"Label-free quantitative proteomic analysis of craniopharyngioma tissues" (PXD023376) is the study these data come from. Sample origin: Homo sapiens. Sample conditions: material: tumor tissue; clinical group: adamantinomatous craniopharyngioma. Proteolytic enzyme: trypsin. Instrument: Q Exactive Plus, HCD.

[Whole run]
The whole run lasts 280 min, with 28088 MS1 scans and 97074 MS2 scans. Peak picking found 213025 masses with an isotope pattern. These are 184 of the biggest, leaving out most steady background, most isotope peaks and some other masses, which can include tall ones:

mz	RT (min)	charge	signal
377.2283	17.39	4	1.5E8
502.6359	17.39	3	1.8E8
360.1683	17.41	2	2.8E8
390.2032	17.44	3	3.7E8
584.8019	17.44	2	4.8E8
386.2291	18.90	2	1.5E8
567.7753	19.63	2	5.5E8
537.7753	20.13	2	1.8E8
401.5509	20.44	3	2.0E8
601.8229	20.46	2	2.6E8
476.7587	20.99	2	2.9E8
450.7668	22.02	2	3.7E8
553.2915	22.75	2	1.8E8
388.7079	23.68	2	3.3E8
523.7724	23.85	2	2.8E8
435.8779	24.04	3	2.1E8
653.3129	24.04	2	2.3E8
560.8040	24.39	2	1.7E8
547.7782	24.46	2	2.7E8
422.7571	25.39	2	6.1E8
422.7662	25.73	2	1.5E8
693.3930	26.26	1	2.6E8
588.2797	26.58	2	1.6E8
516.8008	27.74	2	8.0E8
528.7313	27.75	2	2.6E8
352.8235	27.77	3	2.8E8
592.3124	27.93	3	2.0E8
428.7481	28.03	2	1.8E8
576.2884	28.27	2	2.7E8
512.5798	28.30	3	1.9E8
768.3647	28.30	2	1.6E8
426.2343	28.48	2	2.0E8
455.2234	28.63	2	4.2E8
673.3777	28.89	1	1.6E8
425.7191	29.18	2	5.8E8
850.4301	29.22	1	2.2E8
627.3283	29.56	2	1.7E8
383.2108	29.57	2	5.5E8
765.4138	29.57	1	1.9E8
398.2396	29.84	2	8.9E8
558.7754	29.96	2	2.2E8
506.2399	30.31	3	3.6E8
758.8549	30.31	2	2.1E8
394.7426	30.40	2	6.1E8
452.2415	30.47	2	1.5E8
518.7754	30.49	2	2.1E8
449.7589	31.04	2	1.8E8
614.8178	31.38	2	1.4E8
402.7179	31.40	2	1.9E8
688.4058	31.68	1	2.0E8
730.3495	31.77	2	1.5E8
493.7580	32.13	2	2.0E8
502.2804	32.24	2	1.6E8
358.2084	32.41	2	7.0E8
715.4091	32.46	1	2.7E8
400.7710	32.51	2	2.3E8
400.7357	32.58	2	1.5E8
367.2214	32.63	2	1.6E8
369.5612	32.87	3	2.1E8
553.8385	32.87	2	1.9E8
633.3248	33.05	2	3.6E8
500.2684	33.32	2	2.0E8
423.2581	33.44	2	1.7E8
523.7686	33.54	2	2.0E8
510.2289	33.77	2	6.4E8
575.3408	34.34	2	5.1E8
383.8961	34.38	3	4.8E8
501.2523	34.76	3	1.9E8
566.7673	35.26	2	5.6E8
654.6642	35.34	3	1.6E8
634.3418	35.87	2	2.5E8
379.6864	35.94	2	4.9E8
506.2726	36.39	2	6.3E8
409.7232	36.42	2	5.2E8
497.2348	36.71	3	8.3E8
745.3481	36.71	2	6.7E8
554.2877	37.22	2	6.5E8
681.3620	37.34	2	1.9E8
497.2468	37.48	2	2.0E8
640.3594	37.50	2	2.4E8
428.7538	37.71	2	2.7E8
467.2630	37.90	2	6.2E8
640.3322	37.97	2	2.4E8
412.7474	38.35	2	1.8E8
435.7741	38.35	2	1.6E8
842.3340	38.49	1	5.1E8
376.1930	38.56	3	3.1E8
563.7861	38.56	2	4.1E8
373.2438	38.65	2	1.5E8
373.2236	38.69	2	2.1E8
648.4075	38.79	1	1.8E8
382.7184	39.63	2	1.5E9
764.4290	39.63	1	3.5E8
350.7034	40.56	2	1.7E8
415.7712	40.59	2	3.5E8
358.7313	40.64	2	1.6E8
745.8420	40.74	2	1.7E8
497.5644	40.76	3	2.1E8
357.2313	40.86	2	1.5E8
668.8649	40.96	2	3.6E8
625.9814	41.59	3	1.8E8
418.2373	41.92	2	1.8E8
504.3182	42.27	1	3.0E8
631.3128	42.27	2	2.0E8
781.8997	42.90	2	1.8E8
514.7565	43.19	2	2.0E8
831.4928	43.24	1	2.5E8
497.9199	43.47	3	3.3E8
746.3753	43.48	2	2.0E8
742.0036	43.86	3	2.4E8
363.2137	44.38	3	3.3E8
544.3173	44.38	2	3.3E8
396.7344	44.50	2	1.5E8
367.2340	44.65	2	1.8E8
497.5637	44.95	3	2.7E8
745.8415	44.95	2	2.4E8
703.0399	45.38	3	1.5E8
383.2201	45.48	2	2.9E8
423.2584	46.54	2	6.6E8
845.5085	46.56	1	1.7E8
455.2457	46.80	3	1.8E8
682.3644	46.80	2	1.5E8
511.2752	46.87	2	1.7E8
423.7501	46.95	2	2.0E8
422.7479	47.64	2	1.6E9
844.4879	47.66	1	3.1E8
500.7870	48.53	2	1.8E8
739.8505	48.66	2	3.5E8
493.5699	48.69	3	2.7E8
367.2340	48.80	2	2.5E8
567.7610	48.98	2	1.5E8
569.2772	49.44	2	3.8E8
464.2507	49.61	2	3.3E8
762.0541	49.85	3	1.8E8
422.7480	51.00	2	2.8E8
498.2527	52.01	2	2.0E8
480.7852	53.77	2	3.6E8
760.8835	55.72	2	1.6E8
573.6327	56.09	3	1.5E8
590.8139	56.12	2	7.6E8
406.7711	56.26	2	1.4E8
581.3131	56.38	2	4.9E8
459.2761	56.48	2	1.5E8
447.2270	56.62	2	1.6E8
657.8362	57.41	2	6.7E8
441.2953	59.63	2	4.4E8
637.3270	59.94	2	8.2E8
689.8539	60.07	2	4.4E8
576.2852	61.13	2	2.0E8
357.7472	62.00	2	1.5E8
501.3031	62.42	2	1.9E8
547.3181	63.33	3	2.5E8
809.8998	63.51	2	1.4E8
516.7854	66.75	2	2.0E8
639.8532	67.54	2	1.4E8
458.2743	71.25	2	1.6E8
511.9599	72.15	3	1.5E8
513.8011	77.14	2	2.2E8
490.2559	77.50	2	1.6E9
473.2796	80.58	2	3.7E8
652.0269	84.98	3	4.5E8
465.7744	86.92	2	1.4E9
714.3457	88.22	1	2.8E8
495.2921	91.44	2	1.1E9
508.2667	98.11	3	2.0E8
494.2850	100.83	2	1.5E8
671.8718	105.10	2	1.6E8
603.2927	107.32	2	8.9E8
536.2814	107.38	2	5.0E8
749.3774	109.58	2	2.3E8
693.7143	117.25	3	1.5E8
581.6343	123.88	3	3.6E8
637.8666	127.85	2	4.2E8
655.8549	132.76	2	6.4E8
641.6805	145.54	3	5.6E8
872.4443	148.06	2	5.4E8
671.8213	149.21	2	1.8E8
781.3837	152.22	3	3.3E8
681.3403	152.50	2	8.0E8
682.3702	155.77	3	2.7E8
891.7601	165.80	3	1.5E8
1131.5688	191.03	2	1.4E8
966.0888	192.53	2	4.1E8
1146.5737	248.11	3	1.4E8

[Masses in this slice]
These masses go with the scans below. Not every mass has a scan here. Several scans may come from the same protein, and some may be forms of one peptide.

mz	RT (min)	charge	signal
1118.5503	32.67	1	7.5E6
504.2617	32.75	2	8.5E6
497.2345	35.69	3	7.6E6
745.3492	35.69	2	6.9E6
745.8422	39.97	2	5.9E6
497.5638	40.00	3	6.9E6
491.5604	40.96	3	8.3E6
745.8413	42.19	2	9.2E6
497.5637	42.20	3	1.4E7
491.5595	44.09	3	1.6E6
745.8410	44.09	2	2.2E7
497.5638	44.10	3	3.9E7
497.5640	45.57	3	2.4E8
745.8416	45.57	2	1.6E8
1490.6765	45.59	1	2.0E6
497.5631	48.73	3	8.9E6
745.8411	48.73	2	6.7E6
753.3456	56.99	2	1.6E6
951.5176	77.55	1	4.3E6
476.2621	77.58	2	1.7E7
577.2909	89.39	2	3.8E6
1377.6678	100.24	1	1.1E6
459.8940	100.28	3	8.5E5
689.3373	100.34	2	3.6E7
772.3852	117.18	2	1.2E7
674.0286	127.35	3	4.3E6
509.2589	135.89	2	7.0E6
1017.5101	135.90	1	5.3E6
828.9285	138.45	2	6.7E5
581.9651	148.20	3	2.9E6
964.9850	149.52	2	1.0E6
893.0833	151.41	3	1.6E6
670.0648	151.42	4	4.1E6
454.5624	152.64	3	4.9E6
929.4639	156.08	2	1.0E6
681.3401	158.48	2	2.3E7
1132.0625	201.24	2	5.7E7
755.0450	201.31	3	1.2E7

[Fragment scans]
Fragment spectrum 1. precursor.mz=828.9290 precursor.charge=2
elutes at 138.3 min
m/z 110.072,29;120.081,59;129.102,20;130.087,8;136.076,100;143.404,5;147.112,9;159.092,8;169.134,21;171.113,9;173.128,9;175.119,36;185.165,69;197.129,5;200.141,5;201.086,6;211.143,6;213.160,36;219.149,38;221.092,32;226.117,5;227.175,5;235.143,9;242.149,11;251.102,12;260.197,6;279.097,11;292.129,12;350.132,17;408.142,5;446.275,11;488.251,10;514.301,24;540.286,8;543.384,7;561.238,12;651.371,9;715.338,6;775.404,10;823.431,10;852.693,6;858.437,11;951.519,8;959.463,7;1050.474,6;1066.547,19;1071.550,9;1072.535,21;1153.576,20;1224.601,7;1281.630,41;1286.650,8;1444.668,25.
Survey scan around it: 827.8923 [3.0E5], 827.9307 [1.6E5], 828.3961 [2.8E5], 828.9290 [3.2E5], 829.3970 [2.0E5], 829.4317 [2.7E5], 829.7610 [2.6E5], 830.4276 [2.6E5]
First choice: LVYGASDSNVYDLLK - confident
From: Somatotropin (GH1, P01241)
Peaks accounted for:
y(1)-H2O: 129.102
y(1)-NH3: 130.087
imm Y: 136.076
y(1): 147.112
a(2): 185.165
b(2): 213.160
y(2): 260.197
internal-YGA: 292.129
y(5): 651.371
y(8): 951.519
y(9): 1066.547
y(10): 1153.576
y(11): 1224.601
y(12): 1281.630

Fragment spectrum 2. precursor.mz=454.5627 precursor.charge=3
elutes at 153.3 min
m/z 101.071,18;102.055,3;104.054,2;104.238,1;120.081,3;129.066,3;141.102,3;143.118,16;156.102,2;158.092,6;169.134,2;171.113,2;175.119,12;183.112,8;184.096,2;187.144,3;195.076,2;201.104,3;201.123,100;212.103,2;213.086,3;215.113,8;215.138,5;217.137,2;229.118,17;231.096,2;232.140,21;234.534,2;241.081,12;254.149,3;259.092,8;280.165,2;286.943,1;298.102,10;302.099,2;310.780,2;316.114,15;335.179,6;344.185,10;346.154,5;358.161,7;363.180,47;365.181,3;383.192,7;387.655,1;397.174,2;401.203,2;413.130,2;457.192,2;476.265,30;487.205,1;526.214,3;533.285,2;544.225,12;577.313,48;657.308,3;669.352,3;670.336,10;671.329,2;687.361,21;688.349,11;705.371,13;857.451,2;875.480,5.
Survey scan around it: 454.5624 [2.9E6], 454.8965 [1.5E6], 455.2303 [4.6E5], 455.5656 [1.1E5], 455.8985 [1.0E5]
First choice: DLEEGIQTLMGR - confident
From: Somatotropin (GH1, P01241) (or a close relative)
Peaks accounted for:
imm Q: 101.071
imm E: 102.055
imm M: 104.054
internal-GI-CO: 143.118
y(1)-NH3: 158.092
internal-GI: 171.113
y(1): 175.119
internal-TL-CO: 187.144
a(2): 201.123
y(2)-NH3: 215.113
internal-TL: 215.138
b(2): 229.118
internal-EE-CO: 231.096
y(2): 232.140
internal-EE-H2O: 241.081
internal-EE: 259.092
internal-EEG-H2O: 298.102
internal-EEG: 316.114
y(6)-H2O^2: 344.185
y(3)-NH3: 346.154
b(3): 358.161
y(3): 363.180
y(4): 476.265
b(4): 487.205
b(5)-H2O: 526.214
b(5): 544.225
y(5): 577.313
b(6): 657.308
y(6)-H2O: 687.361
y(6)-NH3: 688.349
y(6): 705.371
y(8): 875.480

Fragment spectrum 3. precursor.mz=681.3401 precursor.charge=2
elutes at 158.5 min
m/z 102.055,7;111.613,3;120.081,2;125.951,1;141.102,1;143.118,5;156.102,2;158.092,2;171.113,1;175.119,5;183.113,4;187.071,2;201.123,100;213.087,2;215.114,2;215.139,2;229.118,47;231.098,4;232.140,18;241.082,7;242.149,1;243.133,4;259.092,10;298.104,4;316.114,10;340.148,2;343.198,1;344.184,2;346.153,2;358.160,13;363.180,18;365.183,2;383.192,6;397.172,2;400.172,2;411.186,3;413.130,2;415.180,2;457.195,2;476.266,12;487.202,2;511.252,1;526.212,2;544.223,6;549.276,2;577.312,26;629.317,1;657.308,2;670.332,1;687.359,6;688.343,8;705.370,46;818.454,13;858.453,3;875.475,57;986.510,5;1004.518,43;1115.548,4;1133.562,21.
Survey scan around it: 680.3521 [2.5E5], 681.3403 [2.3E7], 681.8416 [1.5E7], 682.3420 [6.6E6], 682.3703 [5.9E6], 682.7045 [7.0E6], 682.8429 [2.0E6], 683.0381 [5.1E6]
The same neutral mass as scan 2, at another charge, but 5 min later. Shared peaks include scan 2's b(6), y(1), y(2), y(3), y(4), y(5), y(6) and y(8).
First choice: DLEEGIQTLMGR - confident
From: Somatotropin (GH1, P01241) (or a close relative)
Peaks accounted for:
imm E: 102.055
internal-GI-CO: 143.118
y(1)-NH3: 158.092
internal-GI: 171.113
y(1): 175.119
internal-EG: 187.071
a(2): 201.123
y(2)-NH3: 215.114
internal-TL: 215.139
b(2): 229.118
internal-EE-CO: 231.098
y(2): 232.140
internal-EE-H2O: 241.082
internal-IQ: 242.149
internal-LE: 243.133
internal-EE: 259.092
internal-EEG-H2O: 298.104
internal-EEG: 316.114
b(3)-H2O: 340.148
internal-IQT: 343.198
y(6)-H2O^2: 344.184
y(3)-NH3: 346.153
b(3): 358.160
y(3): 363.180
y(4): 476.266
b(4): 487.202
b(5)-H2O: 526.212
b(5): 544.223
y(5): 577.312
a(6): 629.317
b(6): 657.308
y(6)-H2O: 687.359
y(6)-NH3: 688.343
y(6): 705.370
y(7): 818.454
y(8)-NH3: 858.453
y(8): 875.475
y(9)-H2O: 986.510
y(9): 1004.518
y(10)-H2O: 1115.548
y(10): 1133.562

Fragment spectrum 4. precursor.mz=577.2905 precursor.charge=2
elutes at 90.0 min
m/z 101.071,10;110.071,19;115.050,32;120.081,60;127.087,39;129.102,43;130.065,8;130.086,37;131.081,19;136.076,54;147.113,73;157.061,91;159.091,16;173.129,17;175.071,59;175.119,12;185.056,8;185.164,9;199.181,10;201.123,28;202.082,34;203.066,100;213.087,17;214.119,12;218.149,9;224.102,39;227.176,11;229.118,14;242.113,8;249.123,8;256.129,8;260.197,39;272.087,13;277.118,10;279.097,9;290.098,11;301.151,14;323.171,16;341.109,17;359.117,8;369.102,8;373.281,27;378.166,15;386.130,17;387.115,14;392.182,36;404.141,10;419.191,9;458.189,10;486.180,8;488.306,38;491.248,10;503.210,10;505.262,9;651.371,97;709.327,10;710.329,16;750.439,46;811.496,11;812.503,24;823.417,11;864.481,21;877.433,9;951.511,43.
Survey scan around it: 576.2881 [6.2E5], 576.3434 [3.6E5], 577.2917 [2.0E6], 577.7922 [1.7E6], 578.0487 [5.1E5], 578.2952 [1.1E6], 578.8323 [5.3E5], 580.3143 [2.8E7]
Against scan 1, the neutral mass is about 503.28 Da lighter. The peaks in common include scan 1's y(1), y(2), y(5) and y(8).
First choice: SDSNVYDLLK - confident
From: Somatotropin (GH1, P01241)
Peaks accounted for:
y(1)-H2O: 129.102
y(1)-NH3: 130.086
imm Y: 136.076
y(1): 147.113
a(2): 175.071
b(2)-H2O: 185.056
internal-LL-CO: 199.181
internal-DL-CO: 201.123
internal-SN: 202.082
b(2): 203.066
internal-NV: 214.119
internal-LL: 227.176
internal-DL: 229.118
y(2): 260.197
b(3)-H2O: 272.087
internal-YD: 279.097
b(3): 290.098
internal-SNV: 301.151
y(3): 373.281
internal-VYD: 378.166
b(4)-H2O: 386.130
b(4)-NH3: 387.115
internal-YDL: 392.182
b(4): 404.141
b(5)-NH3: 486.180
y(4): 488.306
internal-VYDL: 491.248
b(5): 503.210
internal-YDLL: 505.262
y(5): 651.371
y(6): 750.439
y(7): 864.481
y(8): 951.511

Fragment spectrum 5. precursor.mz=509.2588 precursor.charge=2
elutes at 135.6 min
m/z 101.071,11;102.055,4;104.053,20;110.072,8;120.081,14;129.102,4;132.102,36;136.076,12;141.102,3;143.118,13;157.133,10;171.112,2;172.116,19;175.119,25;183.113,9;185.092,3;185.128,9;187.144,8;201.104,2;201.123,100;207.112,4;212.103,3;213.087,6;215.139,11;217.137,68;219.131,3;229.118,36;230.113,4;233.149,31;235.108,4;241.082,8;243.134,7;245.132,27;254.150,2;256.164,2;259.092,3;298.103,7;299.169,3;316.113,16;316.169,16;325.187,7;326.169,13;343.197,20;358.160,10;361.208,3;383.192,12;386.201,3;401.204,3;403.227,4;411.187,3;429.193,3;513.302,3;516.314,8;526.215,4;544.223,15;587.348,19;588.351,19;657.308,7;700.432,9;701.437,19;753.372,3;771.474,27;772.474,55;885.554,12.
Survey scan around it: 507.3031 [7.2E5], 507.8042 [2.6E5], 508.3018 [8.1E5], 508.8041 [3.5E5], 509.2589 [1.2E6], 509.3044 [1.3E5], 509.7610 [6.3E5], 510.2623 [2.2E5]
Against scan 3, this peptide measures about 344.16 Da lighter. Shared peaks include scan 3's b(2), b(3), b(5) and b(6). Moved by the same mass: that scan's y(4) to 132.102 (y(1) here), y(5) to 233.149 (y(2) here), y(6) to 361.208 (y(3) here).
First choice: DLEEGIQTL - confident
From: Somatotropin (GH1, P01241) (or a close relative)
Peaks accounted for:
imm Q: 101.071
imm E: 102.055
y(1): 132.102
a(2): 201.123
y(2)-H2O: 215.139
b(2): 229.118
y(2): 233.149
internal-EEG-H2O: 298.103
internal-GIQ: 299.169
internal-EEG: 316.113
y(3)-H2O: 343.197
b(3): 358.160
y(3): 361.208
y(5)-H2O: 513.302
b(5)-H2O: 526.215
b(5): 544.223
b(6): 657.308

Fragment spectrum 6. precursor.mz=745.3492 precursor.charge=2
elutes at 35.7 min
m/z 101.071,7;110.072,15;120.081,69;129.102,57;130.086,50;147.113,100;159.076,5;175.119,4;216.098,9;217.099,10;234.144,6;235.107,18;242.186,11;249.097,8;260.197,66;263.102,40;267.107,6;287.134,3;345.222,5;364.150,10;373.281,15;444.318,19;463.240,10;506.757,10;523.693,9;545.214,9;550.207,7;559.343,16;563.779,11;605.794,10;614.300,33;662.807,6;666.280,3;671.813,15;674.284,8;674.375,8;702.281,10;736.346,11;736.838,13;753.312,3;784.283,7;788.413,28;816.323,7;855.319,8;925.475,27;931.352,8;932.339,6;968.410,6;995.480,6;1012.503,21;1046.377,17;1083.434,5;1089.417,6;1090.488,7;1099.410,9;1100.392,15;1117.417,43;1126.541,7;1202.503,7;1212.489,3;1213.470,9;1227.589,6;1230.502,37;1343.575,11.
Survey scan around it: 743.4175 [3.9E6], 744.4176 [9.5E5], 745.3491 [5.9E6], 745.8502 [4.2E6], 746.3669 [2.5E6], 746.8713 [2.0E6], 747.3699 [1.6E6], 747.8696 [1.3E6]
First choice: FDTNSHNDDALLK - confident
From: Somatotropin (GH1, P01241)
Peaks accounted for:
imm H: 110.072
imm F: 120.081
y(1)-H2O: 129.102
y(1)-NH3: 130.086
y(1): 147.113
internal-TN: 216.098
a(2): 235.107
y(2)-H2O: 242.186
y(2): 260.197
b(2): 263.102
b(3): 364.150
y(3): 373.281
y(4): 444.318
y(8)^2: 463.240
y(9)^2: 506.757
b(9)^2: 523.693
b(10)-H2O^2: 550.207
y(5): 559.343
y(10)^2: 563.779
y(11)-NH3^2: 605.794
y(11)^2: 614.300
y(12)-H2O^2: 662.807
y(12)^2: 671.813
a(6): 674.284
y(6): 674.375
b(6): 702.281
p-H2O^2: 736.346
p-NH3^2: 736.838
y(7): 788.413
b(7): 816.323
y(8): 925.475
b(8): 931.352
y(9)-NH3: 995.480
y(9): 1012.503
b(9): 1046.377
a(10): 1089.417
b(10)-H2O: 1099.410
b(10)-NH3: 1100.392
b(10): 1117.417
y(10): 1126.541
a(11): 1202.503
b(11)-H2O: 1212.489
b(11)-NH3: 1213.470
y(11): 1227.589
b(11): 1230.502
b(12): 1343.575

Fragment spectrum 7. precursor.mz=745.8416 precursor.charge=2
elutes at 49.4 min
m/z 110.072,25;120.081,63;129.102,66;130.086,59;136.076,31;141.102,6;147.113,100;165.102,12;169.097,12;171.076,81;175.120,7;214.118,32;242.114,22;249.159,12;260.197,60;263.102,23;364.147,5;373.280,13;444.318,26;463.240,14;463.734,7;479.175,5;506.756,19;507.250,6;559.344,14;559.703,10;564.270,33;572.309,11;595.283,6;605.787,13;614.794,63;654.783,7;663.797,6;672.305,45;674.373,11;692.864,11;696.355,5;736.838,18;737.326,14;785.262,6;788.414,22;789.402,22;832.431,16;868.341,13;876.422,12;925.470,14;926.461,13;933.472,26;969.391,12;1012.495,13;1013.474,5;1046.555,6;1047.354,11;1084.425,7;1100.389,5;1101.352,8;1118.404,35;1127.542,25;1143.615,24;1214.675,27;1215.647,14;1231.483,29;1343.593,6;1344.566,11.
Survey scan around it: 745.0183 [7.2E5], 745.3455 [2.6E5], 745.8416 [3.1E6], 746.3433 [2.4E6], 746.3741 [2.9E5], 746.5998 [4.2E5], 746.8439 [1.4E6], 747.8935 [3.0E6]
Relative to scan 6, this peptide measures about 0.98 Da heavier. Shared peaks include scan 6's y(4), y(5), y(6), y(7), y(8), y(8)^2, y(9) and y(9)^2. Shifted by that mass: scan 6's b(9) to 1047.354, b(10) to 1118.404, b(11) to 1231.483, b(12) to 1344.566, y(10) to 1127.542.
First choice: FDTN(+0.98)SHNDDALLK - confident
From: Somatotropin (GH1, P01241)
Peaks accounted for:
imm H: 110.072
imm F: 120.081
y(1)-H2O: 129.102
y(1)-NH3: 130.086
y(1): 147.113
y(2): 260.197
b(2): 263.102
b(3): 364.147
y(3): 373.280
y(4): 444.318
y(8)^2: 463.240
b(4): 479.175
y(9)^2: 506.756
y(5): 559.344
b(10)^2: 559.703
y(10)^2: 564.270
y(11)-H2O^2: 605.787
y(11)^2: 614.794
y(12)-NH3^2: 663.797
y(12)^2: 672.305
y(6): 674.373
p-H2O^2: 736.838
p-NH3^2: 737.326
y(7): 788.414
y(8): 925.470
y(9): 1012.495
b(9): 1047.354
b(10)-H2O: 1100.389
b(10): 1118.404
y(10): 1127.542
b(11): 1231.483
y(12): 1343.593
b(12): 1344.566

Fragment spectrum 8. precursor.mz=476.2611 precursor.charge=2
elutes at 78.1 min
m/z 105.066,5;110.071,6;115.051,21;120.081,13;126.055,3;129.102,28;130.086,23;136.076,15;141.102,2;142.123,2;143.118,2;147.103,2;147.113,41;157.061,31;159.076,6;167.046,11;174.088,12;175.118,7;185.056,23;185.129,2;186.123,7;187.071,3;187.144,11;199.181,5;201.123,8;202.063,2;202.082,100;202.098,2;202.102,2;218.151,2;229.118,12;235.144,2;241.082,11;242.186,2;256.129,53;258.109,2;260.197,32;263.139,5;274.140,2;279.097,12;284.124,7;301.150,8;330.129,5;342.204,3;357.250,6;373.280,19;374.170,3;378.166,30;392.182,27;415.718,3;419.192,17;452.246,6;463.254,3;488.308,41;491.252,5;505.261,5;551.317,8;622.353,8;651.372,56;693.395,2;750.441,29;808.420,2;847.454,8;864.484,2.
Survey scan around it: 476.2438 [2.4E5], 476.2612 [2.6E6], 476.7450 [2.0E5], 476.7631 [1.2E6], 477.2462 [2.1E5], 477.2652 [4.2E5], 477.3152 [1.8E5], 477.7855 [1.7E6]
Relative to scan 4, this peptide measures about 202.06 Da lighter. Recurring here: scan 4's y(1), y(2), y(3), y(4), y(5), y(6) and y(7). Shifted by that mass: scan 4's b(4) to 202.082 (b(2) here), b(5) to 301.150 (b(3) here).
First choice: SNVYDLLK - confident
From: Somatotropin (GH1, P01241)
Peaks accounted for:
y(1)-H2O: 129.102
y(1)-NH3: 130.086
imm Y: 136.076
y(1): 147.113
a(2): 174.088
b(2)-NH3: 185.056
internal-DL-CO: 201.123
b(2): 202.082
internal-DL: 229.118
internal-VY-CO: 235.144
y(2)-H2O: 242.186
y(2): 260.197
internal-VY: 263.139
internal-YD: 279.097
b(3)-NH3: 284.124
b(3): 301.150
internal-DLL: 342.204
y(3): 373.280
internal-VYD: 378.166
internal-YDL: 392.182
y(4): 488.308
internal-VYDL: 491.252
y(5): 651.372
y(6): 750.441
y(7)-NH3: 847.454
y(7): 864.484

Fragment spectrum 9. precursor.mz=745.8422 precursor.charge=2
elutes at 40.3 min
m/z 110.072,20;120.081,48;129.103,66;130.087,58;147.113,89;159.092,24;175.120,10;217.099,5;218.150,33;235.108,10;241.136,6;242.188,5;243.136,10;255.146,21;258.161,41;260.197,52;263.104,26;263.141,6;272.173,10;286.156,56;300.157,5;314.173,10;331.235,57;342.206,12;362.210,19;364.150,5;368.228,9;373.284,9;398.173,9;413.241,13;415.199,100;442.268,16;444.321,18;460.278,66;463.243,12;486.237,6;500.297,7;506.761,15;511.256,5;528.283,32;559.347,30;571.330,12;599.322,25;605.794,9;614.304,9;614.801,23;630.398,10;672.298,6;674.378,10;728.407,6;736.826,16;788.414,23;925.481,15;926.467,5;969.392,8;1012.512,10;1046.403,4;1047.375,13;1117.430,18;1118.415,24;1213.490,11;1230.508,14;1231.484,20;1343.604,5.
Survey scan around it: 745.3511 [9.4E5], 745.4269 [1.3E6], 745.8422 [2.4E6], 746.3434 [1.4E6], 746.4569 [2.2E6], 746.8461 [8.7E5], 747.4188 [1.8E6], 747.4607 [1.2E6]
Same precursor as scan 7, but 9 min earlier. Shared peaks include scan 7's y(6), y(7), y(8), y(8)^2, y(9), y(9)^2, y(11)^2 and y(12).
First choice: FDTN(+0.98)SHNDDALLK - fairly confident or FDTNSHNDDALLK via the M+1 peak - doubtful
Either deamidation, or the instrument picked a heavier isotope.
From: Somatotropin (GH1, P01241)
Peaks accounted for (first sequence):
imm H: 110.072
imm F: 120.081
y(1)-H2O: 129.103
y(1)-NH3: 130.087
y(1): 147.113
a(2): 235.108
y(2)-H2O: 242.188
y(2): 260.197
b(2): 263.104
internal-DAL: 300.157
b(3): 364.150
y(3): 373.284
internal-DALL: 413.241
y(4): 444.321
y(8)^2: 463.243
y(9)^2: 506.761
y(5): 559.347
y(11)-H2O^2: 605.794
y(11)^2: 614.801
y(6): 674.378
y(7): 788.414
y(8): 925.481
y(9): 1012.512
b(9): 1047.375
b(10): 1118.415
b(11)-H2O: 1213.490
b(11): 1231.484
y(12): 1343.604

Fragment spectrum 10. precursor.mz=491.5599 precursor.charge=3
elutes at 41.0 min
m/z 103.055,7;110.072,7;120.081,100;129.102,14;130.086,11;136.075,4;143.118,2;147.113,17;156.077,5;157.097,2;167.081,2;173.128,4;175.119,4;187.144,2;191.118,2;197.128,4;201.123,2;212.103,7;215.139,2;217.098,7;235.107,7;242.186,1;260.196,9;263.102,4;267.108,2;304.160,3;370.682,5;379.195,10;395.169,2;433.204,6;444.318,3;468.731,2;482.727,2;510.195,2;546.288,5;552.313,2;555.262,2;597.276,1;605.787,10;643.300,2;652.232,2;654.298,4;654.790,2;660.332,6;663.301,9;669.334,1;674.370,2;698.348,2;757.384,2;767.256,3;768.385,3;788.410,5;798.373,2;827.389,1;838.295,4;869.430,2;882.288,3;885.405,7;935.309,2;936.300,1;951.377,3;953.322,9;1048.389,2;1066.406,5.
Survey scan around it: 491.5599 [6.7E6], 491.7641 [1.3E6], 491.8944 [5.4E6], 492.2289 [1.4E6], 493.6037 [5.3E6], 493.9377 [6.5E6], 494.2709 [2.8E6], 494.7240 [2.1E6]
Compared with scan 6, the neutral mass is about 17.03 Da lighter. Shared peaks include scan 6's b(2), y(1), y(2), y(4), y(6) and y(7). Moved by the same mass, divided by the ion's charge: scan 6's y(10)^2 to 555.262, y(11)^2 to 605.787, y(12)^2 to 663.301.
First choice: FDTN(-17.03)SHNDDALLK - leaning
From: Somatotropin (GH1, P01241), if the peptide is right
Peaks accounted for:
imm H: 110.072
imm F: 120.081
y(1)-H2O: 129.102
y(1)-NH3: 130.086
y(1): 147.113
y(3)^2: 187.144
a(2): 235.107
y(2)-H2O: 242.186
y(2): 260.196
b(2): 263.102
y(4): 444.318
y(10)^2: 555.262
y(11)-NH3^2: 597.276
y(11)^2: 605.787
y(12)-H2O^2: 654.298
y(12)^2: 663.301
y(6): 674.370
y(7): 788.410

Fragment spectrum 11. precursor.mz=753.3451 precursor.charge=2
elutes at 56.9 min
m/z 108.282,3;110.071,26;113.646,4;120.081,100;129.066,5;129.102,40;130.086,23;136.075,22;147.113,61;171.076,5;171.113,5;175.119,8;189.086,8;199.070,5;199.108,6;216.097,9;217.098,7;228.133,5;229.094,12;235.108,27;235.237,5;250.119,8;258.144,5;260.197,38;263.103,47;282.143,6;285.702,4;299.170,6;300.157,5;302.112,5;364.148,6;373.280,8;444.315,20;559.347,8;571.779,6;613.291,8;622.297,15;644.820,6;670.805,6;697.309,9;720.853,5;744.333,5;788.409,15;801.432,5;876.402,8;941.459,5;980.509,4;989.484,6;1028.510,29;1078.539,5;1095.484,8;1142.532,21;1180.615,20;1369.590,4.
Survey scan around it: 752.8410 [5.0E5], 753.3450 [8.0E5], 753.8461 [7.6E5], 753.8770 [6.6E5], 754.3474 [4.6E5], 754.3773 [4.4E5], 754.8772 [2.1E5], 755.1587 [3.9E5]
Relative to scan 6, the neutral mass is about 15.99 Da heavier. The peaks in common include that scan's b(2), b(3), y(1), y(2), y(3), y(4), y(5) and y(7). Shifted by that mass, divided by the ion's charge: scan 6's y(8) to 941.459, y(9) to 1028.510, y(10) to 1142.532, y(10)^2 to 571.779, y(11)^2 to 622.297.
First choice: FDTNSH(+15.99)NDDALLK - fairly confident
From: Somatotropin (GH1, P01241)
Peaks accounted for:
imm H: 110.071
imm F: 120.081
y(1)-H2O: 129.102
y(1)-NH3: 130.086
y(1): 147.113
internal-TN: 216.097
a(2): 235.108
y(2): 260.197
b(2): 263.103
internal-DAL: 300.157
b(3): 364.148
y(3): 373.280
y(4): 444.315
y(5): 559.347
y(10)^2: 571.779
y(11)-H2O^2: 613.291
y(11)^2: 622.297
y(12)-H2O^2: 670.805
p-H2O^2: 744.333
y(7): 788.409
y(8): 941.459
y(9): 1028.510
y(10): 1142.532

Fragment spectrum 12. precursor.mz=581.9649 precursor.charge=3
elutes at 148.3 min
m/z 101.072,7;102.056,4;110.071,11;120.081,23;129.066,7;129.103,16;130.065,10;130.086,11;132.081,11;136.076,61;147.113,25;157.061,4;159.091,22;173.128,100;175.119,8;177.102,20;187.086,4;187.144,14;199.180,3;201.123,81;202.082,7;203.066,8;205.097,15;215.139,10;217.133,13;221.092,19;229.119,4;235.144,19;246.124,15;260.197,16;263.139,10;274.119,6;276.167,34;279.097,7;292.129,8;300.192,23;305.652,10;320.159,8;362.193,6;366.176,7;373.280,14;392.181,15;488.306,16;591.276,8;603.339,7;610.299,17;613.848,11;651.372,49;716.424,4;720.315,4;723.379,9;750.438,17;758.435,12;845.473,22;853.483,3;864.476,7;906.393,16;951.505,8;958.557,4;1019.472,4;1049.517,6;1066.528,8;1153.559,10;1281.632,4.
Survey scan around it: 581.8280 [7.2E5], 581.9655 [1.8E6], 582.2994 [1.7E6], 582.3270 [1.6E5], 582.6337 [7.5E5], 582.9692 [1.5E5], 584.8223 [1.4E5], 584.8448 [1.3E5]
Compared with scan 1, the neutral mass is about 87.03 Da heavier. Shared peaks include scan 1's y(1), y(2), y(5), y(8), y(9), y(10) and y(12). Moved by the same mass: scan 1's b(2) to 300.192 (b(3) here).
First choice: SLVYGASDSNVYDLLK - confident
From: Somatotropin (GH1, P01241)
Peaks accounted for:
internal-GA-CO: 101.072
internal-GA: 129.066
y(1)-H2O: 129.103
y(1)-NH3: 130.086
imm Y: 136.076
y(1): 147.113
a(2): 173.128
y(3)^2: 187.144
b(2): 201.123
internal-SN: 202.082
internal-SD: 203.066
internal-YG: 221.092
internal-DL: 229.119
internal-VY-CO: 235.144
y(2): 260.197
internal-VY: 263.139
internal-YD: 279.097
internal-YGA: 292.129
b(3): 300.192
internal-VYG: 320.159
y(3): 373.280
internal-YDL: 392.181
y(4): 488.306
y(5): 651.372
y(6): 750.438
y(7): 864.476
y(8): 951.505
y(9)-NH3: 1049.517
y(9): 1066.528
y(10): 1153.559
y(12): 1281.632

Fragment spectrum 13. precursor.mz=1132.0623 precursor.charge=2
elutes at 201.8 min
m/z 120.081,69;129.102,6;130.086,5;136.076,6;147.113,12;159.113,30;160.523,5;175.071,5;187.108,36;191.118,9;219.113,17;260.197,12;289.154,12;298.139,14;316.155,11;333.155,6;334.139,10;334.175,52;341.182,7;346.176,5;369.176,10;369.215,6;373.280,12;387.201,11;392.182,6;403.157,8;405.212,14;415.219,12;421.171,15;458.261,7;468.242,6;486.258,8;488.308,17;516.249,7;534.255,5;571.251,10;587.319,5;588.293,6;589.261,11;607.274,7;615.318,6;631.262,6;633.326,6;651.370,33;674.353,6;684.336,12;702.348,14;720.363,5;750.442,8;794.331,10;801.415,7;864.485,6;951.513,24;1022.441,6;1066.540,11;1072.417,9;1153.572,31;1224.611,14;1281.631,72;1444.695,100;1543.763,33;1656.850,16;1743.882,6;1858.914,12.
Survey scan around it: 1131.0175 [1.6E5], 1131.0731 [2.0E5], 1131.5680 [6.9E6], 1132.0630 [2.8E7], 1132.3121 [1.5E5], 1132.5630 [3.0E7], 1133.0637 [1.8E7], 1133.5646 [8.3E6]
Compared with scan 12, this peptide measures about 519.24 Da heavier. Recurring here: that scan's y(4), y(5), y(6), y(7), y(8), y(9), y(10) and y(12). Shifted by that mass: that scan's b(2) to 720.363 (b(7) here).
First choice: SVFAN(+0.98)SLVYGASDSNVYDLLK - confident
From: Somatotropin (GH1, P01241)
Peaks accounted for:
imm F: 120.081
y(1)-H2O: 129.102
y(1)-NH3: 130.086
imm Y: 136.076
y(1): 147.113
a(2): 159.113
b(2): 187.108
internal-FA-CO: 191.118
internal-FA: 219.113
y(2): 260.197
internal-FAN(+0.98): 334.139
b(3): 334.175
y(3): 373.280
b(4)-H2O: 387.201
internal-YDL: 392.182
b(4): 405.212
internal-N(+0.98)SLV: 415.219
internal-FAN(+0.98)S: 421.171
y(4): 488.308
b(6)-H2O: 589.261
b(6): 607.274
y(5): 651.370
b(7)-H2O: 702.348
b(7): 720.363
y(6): 750.442
b(8)-H2O: 801.415
y(7): 864.485
y(8): 951.513
y(9): 1066.540
y(10): 1153.572
y(11): 1224.611
y(12): 1281.631
y(13): 1444.695
y(14): 1543.763
y(15): 1656.850
y(16): 1743.882
y(17): 1858.914

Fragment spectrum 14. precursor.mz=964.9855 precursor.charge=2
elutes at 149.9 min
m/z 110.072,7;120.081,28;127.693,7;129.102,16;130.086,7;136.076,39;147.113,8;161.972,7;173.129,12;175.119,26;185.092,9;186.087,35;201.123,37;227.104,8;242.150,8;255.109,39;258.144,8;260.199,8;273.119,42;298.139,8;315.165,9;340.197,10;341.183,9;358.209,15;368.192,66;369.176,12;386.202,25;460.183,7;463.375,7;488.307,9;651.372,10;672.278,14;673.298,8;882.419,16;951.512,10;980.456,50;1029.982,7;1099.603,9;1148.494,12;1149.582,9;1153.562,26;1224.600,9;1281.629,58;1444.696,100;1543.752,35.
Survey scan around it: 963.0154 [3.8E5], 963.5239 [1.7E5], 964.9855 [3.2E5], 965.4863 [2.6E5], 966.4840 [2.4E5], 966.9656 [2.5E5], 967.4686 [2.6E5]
Against scan 12, this peptide measures about 185.08 Da heavier. Shared peaks include scan 12's y(1), y(2), y(4), y(5), y(8), y(10) and y(12). Moved by the same mass: that scan's b(2) to 386.202 (b(4) here).
First choice: ANSLVYGASDSNVYDLLK - confident
From: Somatotropin (GH1, P01241)
Peaks accounted for:
y(1)-H2O: 129.102
y(1)-NH3: 130.086
imm Y: 136.076
y(1): 147.113
internal-SL-CO: 173.129
b(2): 186.087
internal-SL: 201.123
b(3)-H2O: 255.109
y(2): 260.199
b(3): 273.119
internal-NSL: 315.165
a(4): 358.209
b(4)-H2O: 368.192
b(4)-NH3: 369.176
b(4): 386.202
y(4): 488.307
y(5): 651.372
y(8): 951.512
y(10): 1153.562
y(11): 1224.600
y(12): 1281.629
y(13): 1444.696
y(14): 1543.752

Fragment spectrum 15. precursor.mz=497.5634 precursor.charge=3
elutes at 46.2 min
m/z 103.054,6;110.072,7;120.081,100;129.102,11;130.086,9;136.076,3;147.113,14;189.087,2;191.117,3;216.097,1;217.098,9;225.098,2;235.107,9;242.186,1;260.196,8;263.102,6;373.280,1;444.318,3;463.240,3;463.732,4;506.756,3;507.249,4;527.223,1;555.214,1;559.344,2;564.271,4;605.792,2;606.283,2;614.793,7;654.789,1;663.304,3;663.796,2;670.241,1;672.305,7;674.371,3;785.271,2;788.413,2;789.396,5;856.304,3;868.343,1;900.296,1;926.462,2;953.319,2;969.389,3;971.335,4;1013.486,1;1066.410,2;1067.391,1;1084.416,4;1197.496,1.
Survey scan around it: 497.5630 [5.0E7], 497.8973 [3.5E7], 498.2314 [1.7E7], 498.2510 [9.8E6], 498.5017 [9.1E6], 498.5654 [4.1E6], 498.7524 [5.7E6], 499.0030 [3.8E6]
The same neutral mass as scan 7, in a different charge state, but 3 min earlier. A modification may sit on another residue here, which would move the fragments between the two sites. The peaks in common include scan 7's y(2), y(3), y(4), y(5), y(6), y(10)^2, y(11)^2 and y(12)^2.
First choice: FDTNSHN(+0.98)DDALLK - fairly confident
From: Somatotropin (GH1, P01241)
Peaks accounted for:
imm H: 110.072
imm F: 120.081
y(1)-H2O: 129.102
y(1)-NH3: 130.086
y(1): 147.113
internal-TN: 216.097
internal-SH: 225.098
a(2): 235.107
y(2)-H2O: 242.186
y(2): 260.196
b(2): 263.102
y(3): 373.280
y(4): 444.318
y(8)^2: 463.732
y(9)^2: 507.249
y(5): 559.344
y(10)^2: 564.271
y(11)-H2O^2: 605.792
y(11)-NH3^2: 606.283
y(11)^2: 614.793
y(12)-H2O^2: 663.304
y(12)^2: 672.305
y(6): 674.371
y(7): 789.396
y(8): 926.462
y(9): 1013.486

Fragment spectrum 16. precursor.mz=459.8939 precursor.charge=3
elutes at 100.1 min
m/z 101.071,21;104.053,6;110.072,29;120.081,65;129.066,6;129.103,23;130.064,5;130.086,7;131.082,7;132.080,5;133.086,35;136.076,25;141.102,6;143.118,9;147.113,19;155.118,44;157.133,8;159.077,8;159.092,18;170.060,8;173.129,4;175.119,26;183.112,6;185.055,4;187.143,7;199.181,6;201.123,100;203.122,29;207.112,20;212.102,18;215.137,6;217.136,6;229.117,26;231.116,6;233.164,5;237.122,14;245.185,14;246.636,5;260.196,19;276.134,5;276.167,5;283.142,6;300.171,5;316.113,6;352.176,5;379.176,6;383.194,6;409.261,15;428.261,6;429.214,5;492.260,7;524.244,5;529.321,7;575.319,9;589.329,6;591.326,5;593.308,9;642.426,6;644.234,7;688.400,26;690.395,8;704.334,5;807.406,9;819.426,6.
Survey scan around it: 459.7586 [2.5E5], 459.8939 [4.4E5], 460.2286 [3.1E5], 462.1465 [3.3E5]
Against scan 2, the neutral mass is about 15.99 Da heavier. Shared peaks include scan 2's b(2) and y(1). Shifted by that mass: that scan's y(3) to 379.176, y(4) to 492.260, y(5) to 593.308.
First choice: DLEEGIQTLM(+15.99)GR - fairly confident
From: Somatotropin (GH1, P01241) (or a close relative)
Peaks accounted for:
imm Q: 101.071
imm M: 104.053
y(1): 175.119
a(2): 201.123
b(2): 229.117
y(4)^2: 246.636
internal-EEG: 316.113
y(3): 379.176
y(4)-CH4SO: 428.261
y(4): 492.260
y(5): 593.308
y(6)-NH3: 704.334

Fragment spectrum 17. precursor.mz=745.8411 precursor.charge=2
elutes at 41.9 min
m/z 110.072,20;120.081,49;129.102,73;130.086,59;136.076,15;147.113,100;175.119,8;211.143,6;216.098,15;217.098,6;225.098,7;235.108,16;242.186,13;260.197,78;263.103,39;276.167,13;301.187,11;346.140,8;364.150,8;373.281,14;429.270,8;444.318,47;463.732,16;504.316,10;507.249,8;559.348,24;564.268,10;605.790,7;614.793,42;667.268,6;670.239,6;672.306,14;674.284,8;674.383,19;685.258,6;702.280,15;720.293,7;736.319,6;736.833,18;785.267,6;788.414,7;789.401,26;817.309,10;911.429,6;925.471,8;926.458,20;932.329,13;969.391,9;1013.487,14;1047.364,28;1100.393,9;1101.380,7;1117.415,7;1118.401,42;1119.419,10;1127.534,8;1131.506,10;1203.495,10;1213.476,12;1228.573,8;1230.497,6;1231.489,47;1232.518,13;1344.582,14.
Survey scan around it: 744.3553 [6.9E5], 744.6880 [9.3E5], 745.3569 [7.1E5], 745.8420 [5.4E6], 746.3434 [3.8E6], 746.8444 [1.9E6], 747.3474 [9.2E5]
The same neutral mass as scan 15, at another charge, but 4 min earlier. Shared peaks include scan 15's y(7), y(8), y(8)^2, y(9), y(9)^2, y(10)^2, y(11)^2 and y(12)^2.
First choice: FDTNSHN(+0.98)DDALLK - confident
From: Somatotropin (GH1, P01241)
Peaks accounted for:
imm H: 110.072
imm F: 120.081
y(1)-H2O: 129.102
y(1)-NH3: 130.086
y(1): 147.113
internal-TN: 216.098
internal-SH: 225.098
a(2): 235.108
y(2)-H2O: 242.186
y(2): 260.197
b(2): 263.103
b(3)-H2O: 346.140
b(3): 364.150
y(3): 373.281
y(4): 444.318
y(8)^2: 463.732
y(9)^2: 507.249
y(5): 559.348
y(10)^2: 564.268
y(11)-H2O^2: 605.790
y(11)^2: 614.793
y(12)^2: 672.306
a(6): 674.284
b(6)-NH3: 685.258
b(6): 702.280
p-H2O^2: 736.833
y(7): 789.401
b(7): 817.309
y(8): 926.458
b(8): 932.329
y(9): 1013.487
b(9): 1047.364
b(10)-H2O: 1100.393
b(10)-NH3: 1101.380
b(10): 1118.401
y(10): 1127.534
a(11): 1203.495
b(11)-H2O: 1213.476
y(11): 1228.573
b(11): 1231.489
b(12): 1344.582

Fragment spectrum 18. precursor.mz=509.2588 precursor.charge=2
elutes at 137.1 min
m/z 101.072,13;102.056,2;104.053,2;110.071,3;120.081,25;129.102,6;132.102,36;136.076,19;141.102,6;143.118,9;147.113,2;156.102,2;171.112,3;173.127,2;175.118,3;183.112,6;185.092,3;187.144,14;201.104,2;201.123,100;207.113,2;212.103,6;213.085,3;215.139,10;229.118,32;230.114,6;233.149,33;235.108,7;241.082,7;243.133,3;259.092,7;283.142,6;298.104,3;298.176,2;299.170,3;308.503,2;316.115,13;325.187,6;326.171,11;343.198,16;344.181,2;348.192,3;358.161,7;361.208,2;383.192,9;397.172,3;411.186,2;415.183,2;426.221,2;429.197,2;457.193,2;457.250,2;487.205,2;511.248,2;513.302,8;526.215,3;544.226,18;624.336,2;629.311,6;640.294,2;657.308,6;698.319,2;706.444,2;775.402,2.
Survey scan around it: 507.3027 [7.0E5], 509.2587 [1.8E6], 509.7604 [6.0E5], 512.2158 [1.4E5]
Same precursor as scan 5, but 2 min later. The peaks in common include scan 5's b(2), b(3), b(5), b(6), y(1), y(2) and y(3).
First choice: DLEEGIQTL - confident
From: Somatotropin (GH1, P01241) (or a close relative)
Peaks accounted for:
imm Q: 101.072
imm E: 102.056
y(1): 132.102
internal-GI-CO: 143.118
internal-GI: 171.112
a(2): 201.123
internal-QT-H2O: 212.103
y(2)-H2O: 215.139
b(2): 229.118
internal-QT: 230.114
y(2): 233.149
internal-EE-H2O: 241.082
internal-LE: 243.133
internal-EE: 259.092
internal-EEG-H2O: 298.104
internal-GIQ: 299.170
internal-EEG: 316.115
y(3)-H2O: 343.198
y(3)-NH3: 344.181
b(3): 358.161
y(3): 361.208
internal-LEEG: 429.197
b(4): 487.205
y(5)-H2O: 513.302
b(5)-H2O: 526.215
b(5): 544.226
a(6): 629.311
b(6): 657.308

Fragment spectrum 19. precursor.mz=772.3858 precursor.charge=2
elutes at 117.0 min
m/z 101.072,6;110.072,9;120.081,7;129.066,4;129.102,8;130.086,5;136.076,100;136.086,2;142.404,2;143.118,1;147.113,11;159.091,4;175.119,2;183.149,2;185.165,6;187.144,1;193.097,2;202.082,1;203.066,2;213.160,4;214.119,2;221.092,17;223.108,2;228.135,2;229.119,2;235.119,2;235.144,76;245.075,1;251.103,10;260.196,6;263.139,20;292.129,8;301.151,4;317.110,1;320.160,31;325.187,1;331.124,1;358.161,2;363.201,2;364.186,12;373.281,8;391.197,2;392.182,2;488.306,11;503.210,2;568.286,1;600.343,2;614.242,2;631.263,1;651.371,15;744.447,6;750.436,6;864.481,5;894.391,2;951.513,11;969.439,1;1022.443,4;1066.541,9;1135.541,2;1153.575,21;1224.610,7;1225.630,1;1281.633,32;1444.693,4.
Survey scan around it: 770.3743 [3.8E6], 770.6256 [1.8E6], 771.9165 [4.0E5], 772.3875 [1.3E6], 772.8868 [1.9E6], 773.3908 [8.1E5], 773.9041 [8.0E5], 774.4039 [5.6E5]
Compared with scan 1, this peptide measures about 113.09 Da lighter. The peaks in common include scan 1's y(1), y(2), y(5), y(8), y(9), y(10), y(11) and y(12).
First choice: VYGASDSNVYDLLK - confident
From: Somatotropin (GH1, P01241)
Peaks accounted for:
internal-GA-CO: 101.072
internal-GA: 129.066
y(1)-H2O: 129.102
y(1)-NH3: 130.086
imm Y: 136.076
y(1): 147.113
internal-YG-CO: 193.097
internal-SN: 202.082
internal-SD: 203.066
internal-NV: 214.119
internal-YG: 221.092
internal-DL: 229.119
a(2): 235.144
y(2): 260.196
b(2): 263.139
internal-YGA: 292.129
internal-SNV: 301.151
internal-DSN: 317.110
b(3): 320.160
internal-GASD: 331.124
a(4): 363.201
y(3): 373.281
b(4): 391.197
internal-YDL: 392.182
y(4): 488.306
y(10)-H2O^2: 568.286
y(5): 651.371
y(6): 750.436
y(7): 864.481
y(8): 951.513
y(9): 1066.541
y(10): 1153.575
y(11): 1224.610
y(12): 1281.633
y(13): 1444.693

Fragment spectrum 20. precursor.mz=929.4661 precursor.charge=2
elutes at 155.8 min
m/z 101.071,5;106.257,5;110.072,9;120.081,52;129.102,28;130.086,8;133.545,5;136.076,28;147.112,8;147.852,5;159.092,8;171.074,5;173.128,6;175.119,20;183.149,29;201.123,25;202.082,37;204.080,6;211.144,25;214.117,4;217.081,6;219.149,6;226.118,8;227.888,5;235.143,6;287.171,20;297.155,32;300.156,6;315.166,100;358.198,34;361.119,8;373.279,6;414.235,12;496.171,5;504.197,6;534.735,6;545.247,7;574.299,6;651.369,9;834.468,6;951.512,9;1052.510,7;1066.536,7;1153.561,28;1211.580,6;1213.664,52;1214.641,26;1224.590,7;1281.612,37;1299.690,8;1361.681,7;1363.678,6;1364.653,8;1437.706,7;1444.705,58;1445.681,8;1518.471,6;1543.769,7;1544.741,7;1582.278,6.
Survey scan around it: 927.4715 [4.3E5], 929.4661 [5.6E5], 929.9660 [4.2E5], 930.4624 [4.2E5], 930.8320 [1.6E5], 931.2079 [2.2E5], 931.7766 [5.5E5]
Relative to scan 14, this peptide measures about 71.04 Da lighter. Recurring here: that scan's y(1), y(5), y(8), y(10), y(11), y(12), y(13) and y(14). Moved by the same mass: scan 14's b(3) to 202.082 (b(2) here), b(4) to 315.166 (b(3) here).
First choice: NSLVYGASDSNVYDLLK - confident
From: Somatotropin (GH1, P01241)
Peaks accounted for:
y(1)-H2O: 129.102
y(1)-NH3: 130.086
imm Y: 136.076
y(1): 147.112
internal-SL-CO: 173.128
internal-SL: 201.123
b(2): 202.082
internal-NV: 214.117
a(3): 287.171
b(3)-H2O: 297.155
b(3): 315.166
y(3): 373.279
b(4): 414.235
y(5): 651.369
y(8): 951.512
y(9): 1066.536
y(10): 1153.561
y(11): 1224.590
y(12): 1281.612
y(13): 1444.705
y(14): 1543.769

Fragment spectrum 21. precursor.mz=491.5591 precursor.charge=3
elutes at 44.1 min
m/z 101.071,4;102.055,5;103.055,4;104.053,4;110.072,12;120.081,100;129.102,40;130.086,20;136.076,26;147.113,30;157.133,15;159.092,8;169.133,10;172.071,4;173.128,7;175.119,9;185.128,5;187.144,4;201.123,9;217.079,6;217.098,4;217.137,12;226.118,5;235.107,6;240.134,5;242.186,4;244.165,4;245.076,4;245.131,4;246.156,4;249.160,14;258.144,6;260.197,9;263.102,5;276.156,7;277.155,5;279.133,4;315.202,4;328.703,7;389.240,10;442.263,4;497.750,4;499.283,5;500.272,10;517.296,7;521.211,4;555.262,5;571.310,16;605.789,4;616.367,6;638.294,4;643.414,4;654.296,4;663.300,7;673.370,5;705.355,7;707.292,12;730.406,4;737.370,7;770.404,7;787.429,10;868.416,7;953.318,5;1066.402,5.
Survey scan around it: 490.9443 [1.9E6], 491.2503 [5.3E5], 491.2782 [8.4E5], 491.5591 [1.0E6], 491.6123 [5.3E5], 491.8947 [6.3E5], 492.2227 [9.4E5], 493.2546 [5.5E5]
Relative to scan 6, this peptide measures about 17.03 Da lighter. The peaks in common include scan 6's b(2), y(1) and y(2). Moved by the same mass, divided by the ion's charge: scan 6's y(10)^2 to 555.262, y(11)^2 to 605.789, y(12)^2 to 663.300.
First choice: FDTN(-17.03)SHNDDALLK - tentative or FDTNSHN(-17.03)DDALLK - doubtful
Too few site-determining ions to place the modification firmly.
From: Somatotropin (GH1, P01241), if the peptide is right
Peaks accounted for (first sequence):
imm H: 110.072
imm F: 120.081
y(1)-H2O: 129.102
y(1)-NH3: 130.086
y(1): 147.113
y(3)^2: 187.144
a(2): 235.107
y(2)-H2O: 242.186
y(2): 260.197
b(2): 263.102
y(9)-H2O^2: 497.750
y(10)^2: 555.262
y(11)^2: 605.789
y(12)-H2O^2: 654.296
y(12)^2: 663.300
y(7)-H2O: 770.404

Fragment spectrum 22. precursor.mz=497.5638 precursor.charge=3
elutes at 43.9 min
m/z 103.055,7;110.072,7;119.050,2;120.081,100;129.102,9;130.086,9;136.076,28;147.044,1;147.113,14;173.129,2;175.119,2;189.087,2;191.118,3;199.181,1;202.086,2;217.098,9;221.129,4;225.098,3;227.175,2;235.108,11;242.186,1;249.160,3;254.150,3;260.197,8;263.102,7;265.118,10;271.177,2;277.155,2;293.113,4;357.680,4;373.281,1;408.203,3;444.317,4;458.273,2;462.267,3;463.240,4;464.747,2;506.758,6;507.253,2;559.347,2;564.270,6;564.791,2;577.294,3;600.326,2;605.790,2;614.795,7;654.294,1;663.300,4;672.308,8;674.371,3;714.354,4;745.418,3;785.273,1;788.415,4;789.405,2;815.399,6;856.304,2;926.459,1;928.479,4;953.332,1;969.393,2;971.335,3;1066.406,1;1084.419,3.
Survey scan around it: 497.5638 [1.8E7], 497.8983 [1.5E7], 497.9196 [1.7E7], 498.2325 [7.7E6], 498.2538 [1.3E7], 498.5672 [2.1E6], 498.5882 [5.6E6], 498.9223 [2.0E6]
Same neutral mass as scan 9, at another charge, but 4 min later. The peaks in common include scan 9's y(3), y(4), y(5), y(6), y(7), y(8)^2, y(9)^2 and y(11)^2.
First choice: FDTN(+0.98)SHNDDALLK - fairly confident or FDTNSHN(+0.98)DDALLK - doubtful
Too few site-determining ions to place the modification firmly.
From: Somatotropin (GH1, P01241)
Peaks accounted for (first sequence):
imm H: 110.072
imm F: 120.081
y(1)-H2O: 129.102
y(1)-NH3: 130.086
y(1): 147.113
internal-LL-CO: 199.181
internal-SH: 225.098
internal-LL: 227.175
a(2): 235.108
y(2)-H2O: 242.186
y(2): 260.197
b(2): 263.102
y(3): 373.281
y(4): 444.317
y(8)^2: 463.240
y(9)^2: 506.758
y(5): 559.347
y(10)^2: 564.270
y(11)-H2O^2: 605.790
y(11)^2: 614.795
y(12)-H2O^2: 663.300
y(12)^2: 672.308
y(6): 674.371
y(7): 788.415

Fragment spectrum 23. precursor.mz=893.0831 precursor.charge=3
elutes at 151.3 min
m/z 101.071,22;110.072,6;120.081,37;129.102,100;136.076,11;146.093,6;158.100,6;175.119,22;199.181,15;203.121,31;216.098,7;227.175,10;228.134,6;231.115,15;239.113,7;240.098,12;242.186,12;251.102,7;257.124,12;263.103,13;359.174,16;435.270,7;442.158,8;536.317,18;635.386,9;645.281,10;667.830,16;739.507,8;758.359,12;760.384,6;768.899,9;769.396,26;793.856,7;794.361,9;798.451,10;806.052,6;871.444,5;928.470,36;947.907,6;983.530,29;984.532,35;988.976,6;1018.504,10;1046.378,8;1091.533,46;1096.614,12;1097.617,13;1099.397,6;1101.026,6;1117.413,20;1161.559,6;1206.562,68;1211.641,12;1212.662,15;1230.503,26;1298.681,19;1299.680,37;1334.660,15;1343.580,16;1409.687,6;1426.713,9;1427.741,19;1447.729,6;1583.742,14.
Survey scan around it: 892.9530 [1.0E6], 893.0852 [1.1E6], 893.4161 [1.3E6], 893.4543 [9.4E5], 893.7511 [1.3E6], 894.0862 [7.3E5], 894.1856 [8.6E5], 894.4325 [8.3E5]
Relative to scan 6, this peptide measures about 1187.54 Da heavier. Shared peaks include that scan's b(2), b(9), b(10), b(11) and b(12). Moved by the same mass: scan 6's y(1) to 1334.660 (y(10) here), y(2) to 1447.729 (y(11) here).
First choice: FDTNSHNDDALLKN(+0.98)YGLLYC(+57.02)FR - confident
From: Somatotropin (GH1, P01241)
Peaks accounted for:
imm H: 110.072
imm F: 120.081
imm Y: 136.076
y(1): 175.119
b(2): 263.103
y(4): 645.281
y(10)^2: 667.830
y(5): 758.359
b(14)^2: 793.856
b(14)^2 13C: 794.361
y(6): 871.444
y(7): 928.470
b(9): 1046.378
y(8): 1091.533
b(10)-H2O: 1099.397
b(10): 1117.413
y(9): 1206.562
b(11): 1230.503
y(10): 1334.660
b(12): 1343.580
y(11): 1447.729

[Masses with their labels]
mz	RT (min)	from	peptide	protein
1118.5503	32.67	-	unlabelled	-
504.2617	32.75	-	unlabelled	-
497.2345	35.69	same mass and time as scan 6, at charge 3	FDTNSHNDDALLK	GH1
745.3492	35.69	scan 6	FDTNSHNDDALLK	GH1
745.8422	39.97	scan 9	FDTN(+0.98)SHNDDALLK	GH1
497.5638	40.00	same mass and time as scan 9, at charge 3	FDTN(+0.98)SHNDDALLK	GH1
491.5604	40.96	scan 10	FDTN(-17.03)SHNDDALLK (uncertain)	GH1, if the peptide is right
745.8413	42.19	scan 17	FDTNSHN(+0.98)DDALLK	GH1
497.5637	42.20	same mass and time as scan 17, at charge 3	FDTNSHN(+0.98)DDALLK	GH1
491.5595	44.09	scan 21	FDTN(-17.03)SHNDDALLK (uncertain)	GH1, if the peptide is right
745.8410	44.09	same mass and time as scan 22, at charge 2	FDTN(+0.98)SHNDDALLK (site uncertain)	GH1
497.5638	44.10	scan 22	FDTN(+0.98)SHNDDALLK (site uncertain)	GH1
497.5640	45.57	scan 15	FDTNSHN(+0.98)DDALLK	GH1
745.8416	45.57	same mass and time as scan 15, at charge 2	FDTNSHN(+0.98)DDALLK	GH1
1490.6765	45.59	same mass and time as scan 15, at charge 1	FDTNSHN(+0.98)DDALLK	GH1
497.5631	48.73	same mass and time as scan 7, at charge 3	FDTN(+0.98)SHNDDALLK	GH1
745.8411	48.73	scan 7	FDTN(+0.98)SHNDDALLK	GH1
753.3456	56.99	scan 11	FDTNSH(+15.99)NDDALLK	GH1
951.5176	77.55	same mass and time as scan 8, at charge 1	SNVYDLLK	GH1
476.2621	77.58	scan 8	SNVYDLLK	GH1
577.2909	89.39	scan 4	SDSNVYDLLK	GH1
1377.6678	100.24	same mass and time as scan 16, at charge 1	DLEEGIQTLM(+15.99)GR	GH1 (or a close relative)
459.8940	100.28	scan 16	DLEEGIQTLM(+15.99)GR	GH1 (or a close relative)
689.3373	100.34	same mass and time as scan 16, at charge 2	DLEEGIQTLM(+15.99)GR	GH1 (or a close relative)
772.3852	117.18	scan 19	VYGASDSNVYDLLK	GH1
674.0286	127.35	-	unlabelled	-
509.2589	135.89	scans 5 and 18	DLEEGIQTL	GH1 (or a close relative)
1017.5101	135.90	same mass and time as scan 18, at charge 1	DLEEGIQTL	GH1 (or a close relative)
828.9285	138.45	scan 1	LVYGASDSNVYDLLK	GH1
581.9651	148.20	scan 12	SLVYGASDSNVYDLLK	GH1
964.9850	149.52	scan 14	ANSLVYGASDSNVYDLLK	GH1
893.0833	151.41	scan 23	FDTNSHNDDALLKN(+0.98)YGLLYC(+57.02)FR	GH1
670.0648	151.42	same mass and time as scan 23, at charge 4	FDTNSHNDDALLKN(+0.98)YGLLYC(+57.02)FR	GH1
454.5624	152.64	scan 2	DLEEGIQTLMGR	GH1 (or a close relative)
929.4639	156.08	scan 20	NSLVYGASDSNVYDLLK	GH1
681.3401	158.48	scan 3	DLEEGIQTLMGR	GH1 (or a close relative)
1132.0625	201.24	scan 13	SVFAN(+0.98)SLVYGASDSNVYDLLK	GH1
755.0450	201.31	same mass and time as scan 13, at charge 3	SVFAN(+0.98)SLVYGASDSNVYDLLK	GH1

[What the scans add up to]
- Scans 1, 2, 3, 4, 5, 6, 7, 8, 9, 11, 12, 13, 14, 15, 16, 17, 18, 19, 20, 22 and 23: 12 peptides of Somatotropin (GH1, P01241). These scans cover residues 121-153 and 172-193 of its 217 residues. 2 of the peptides could also come from a close relative. Scans 10 and 21 may belong here too.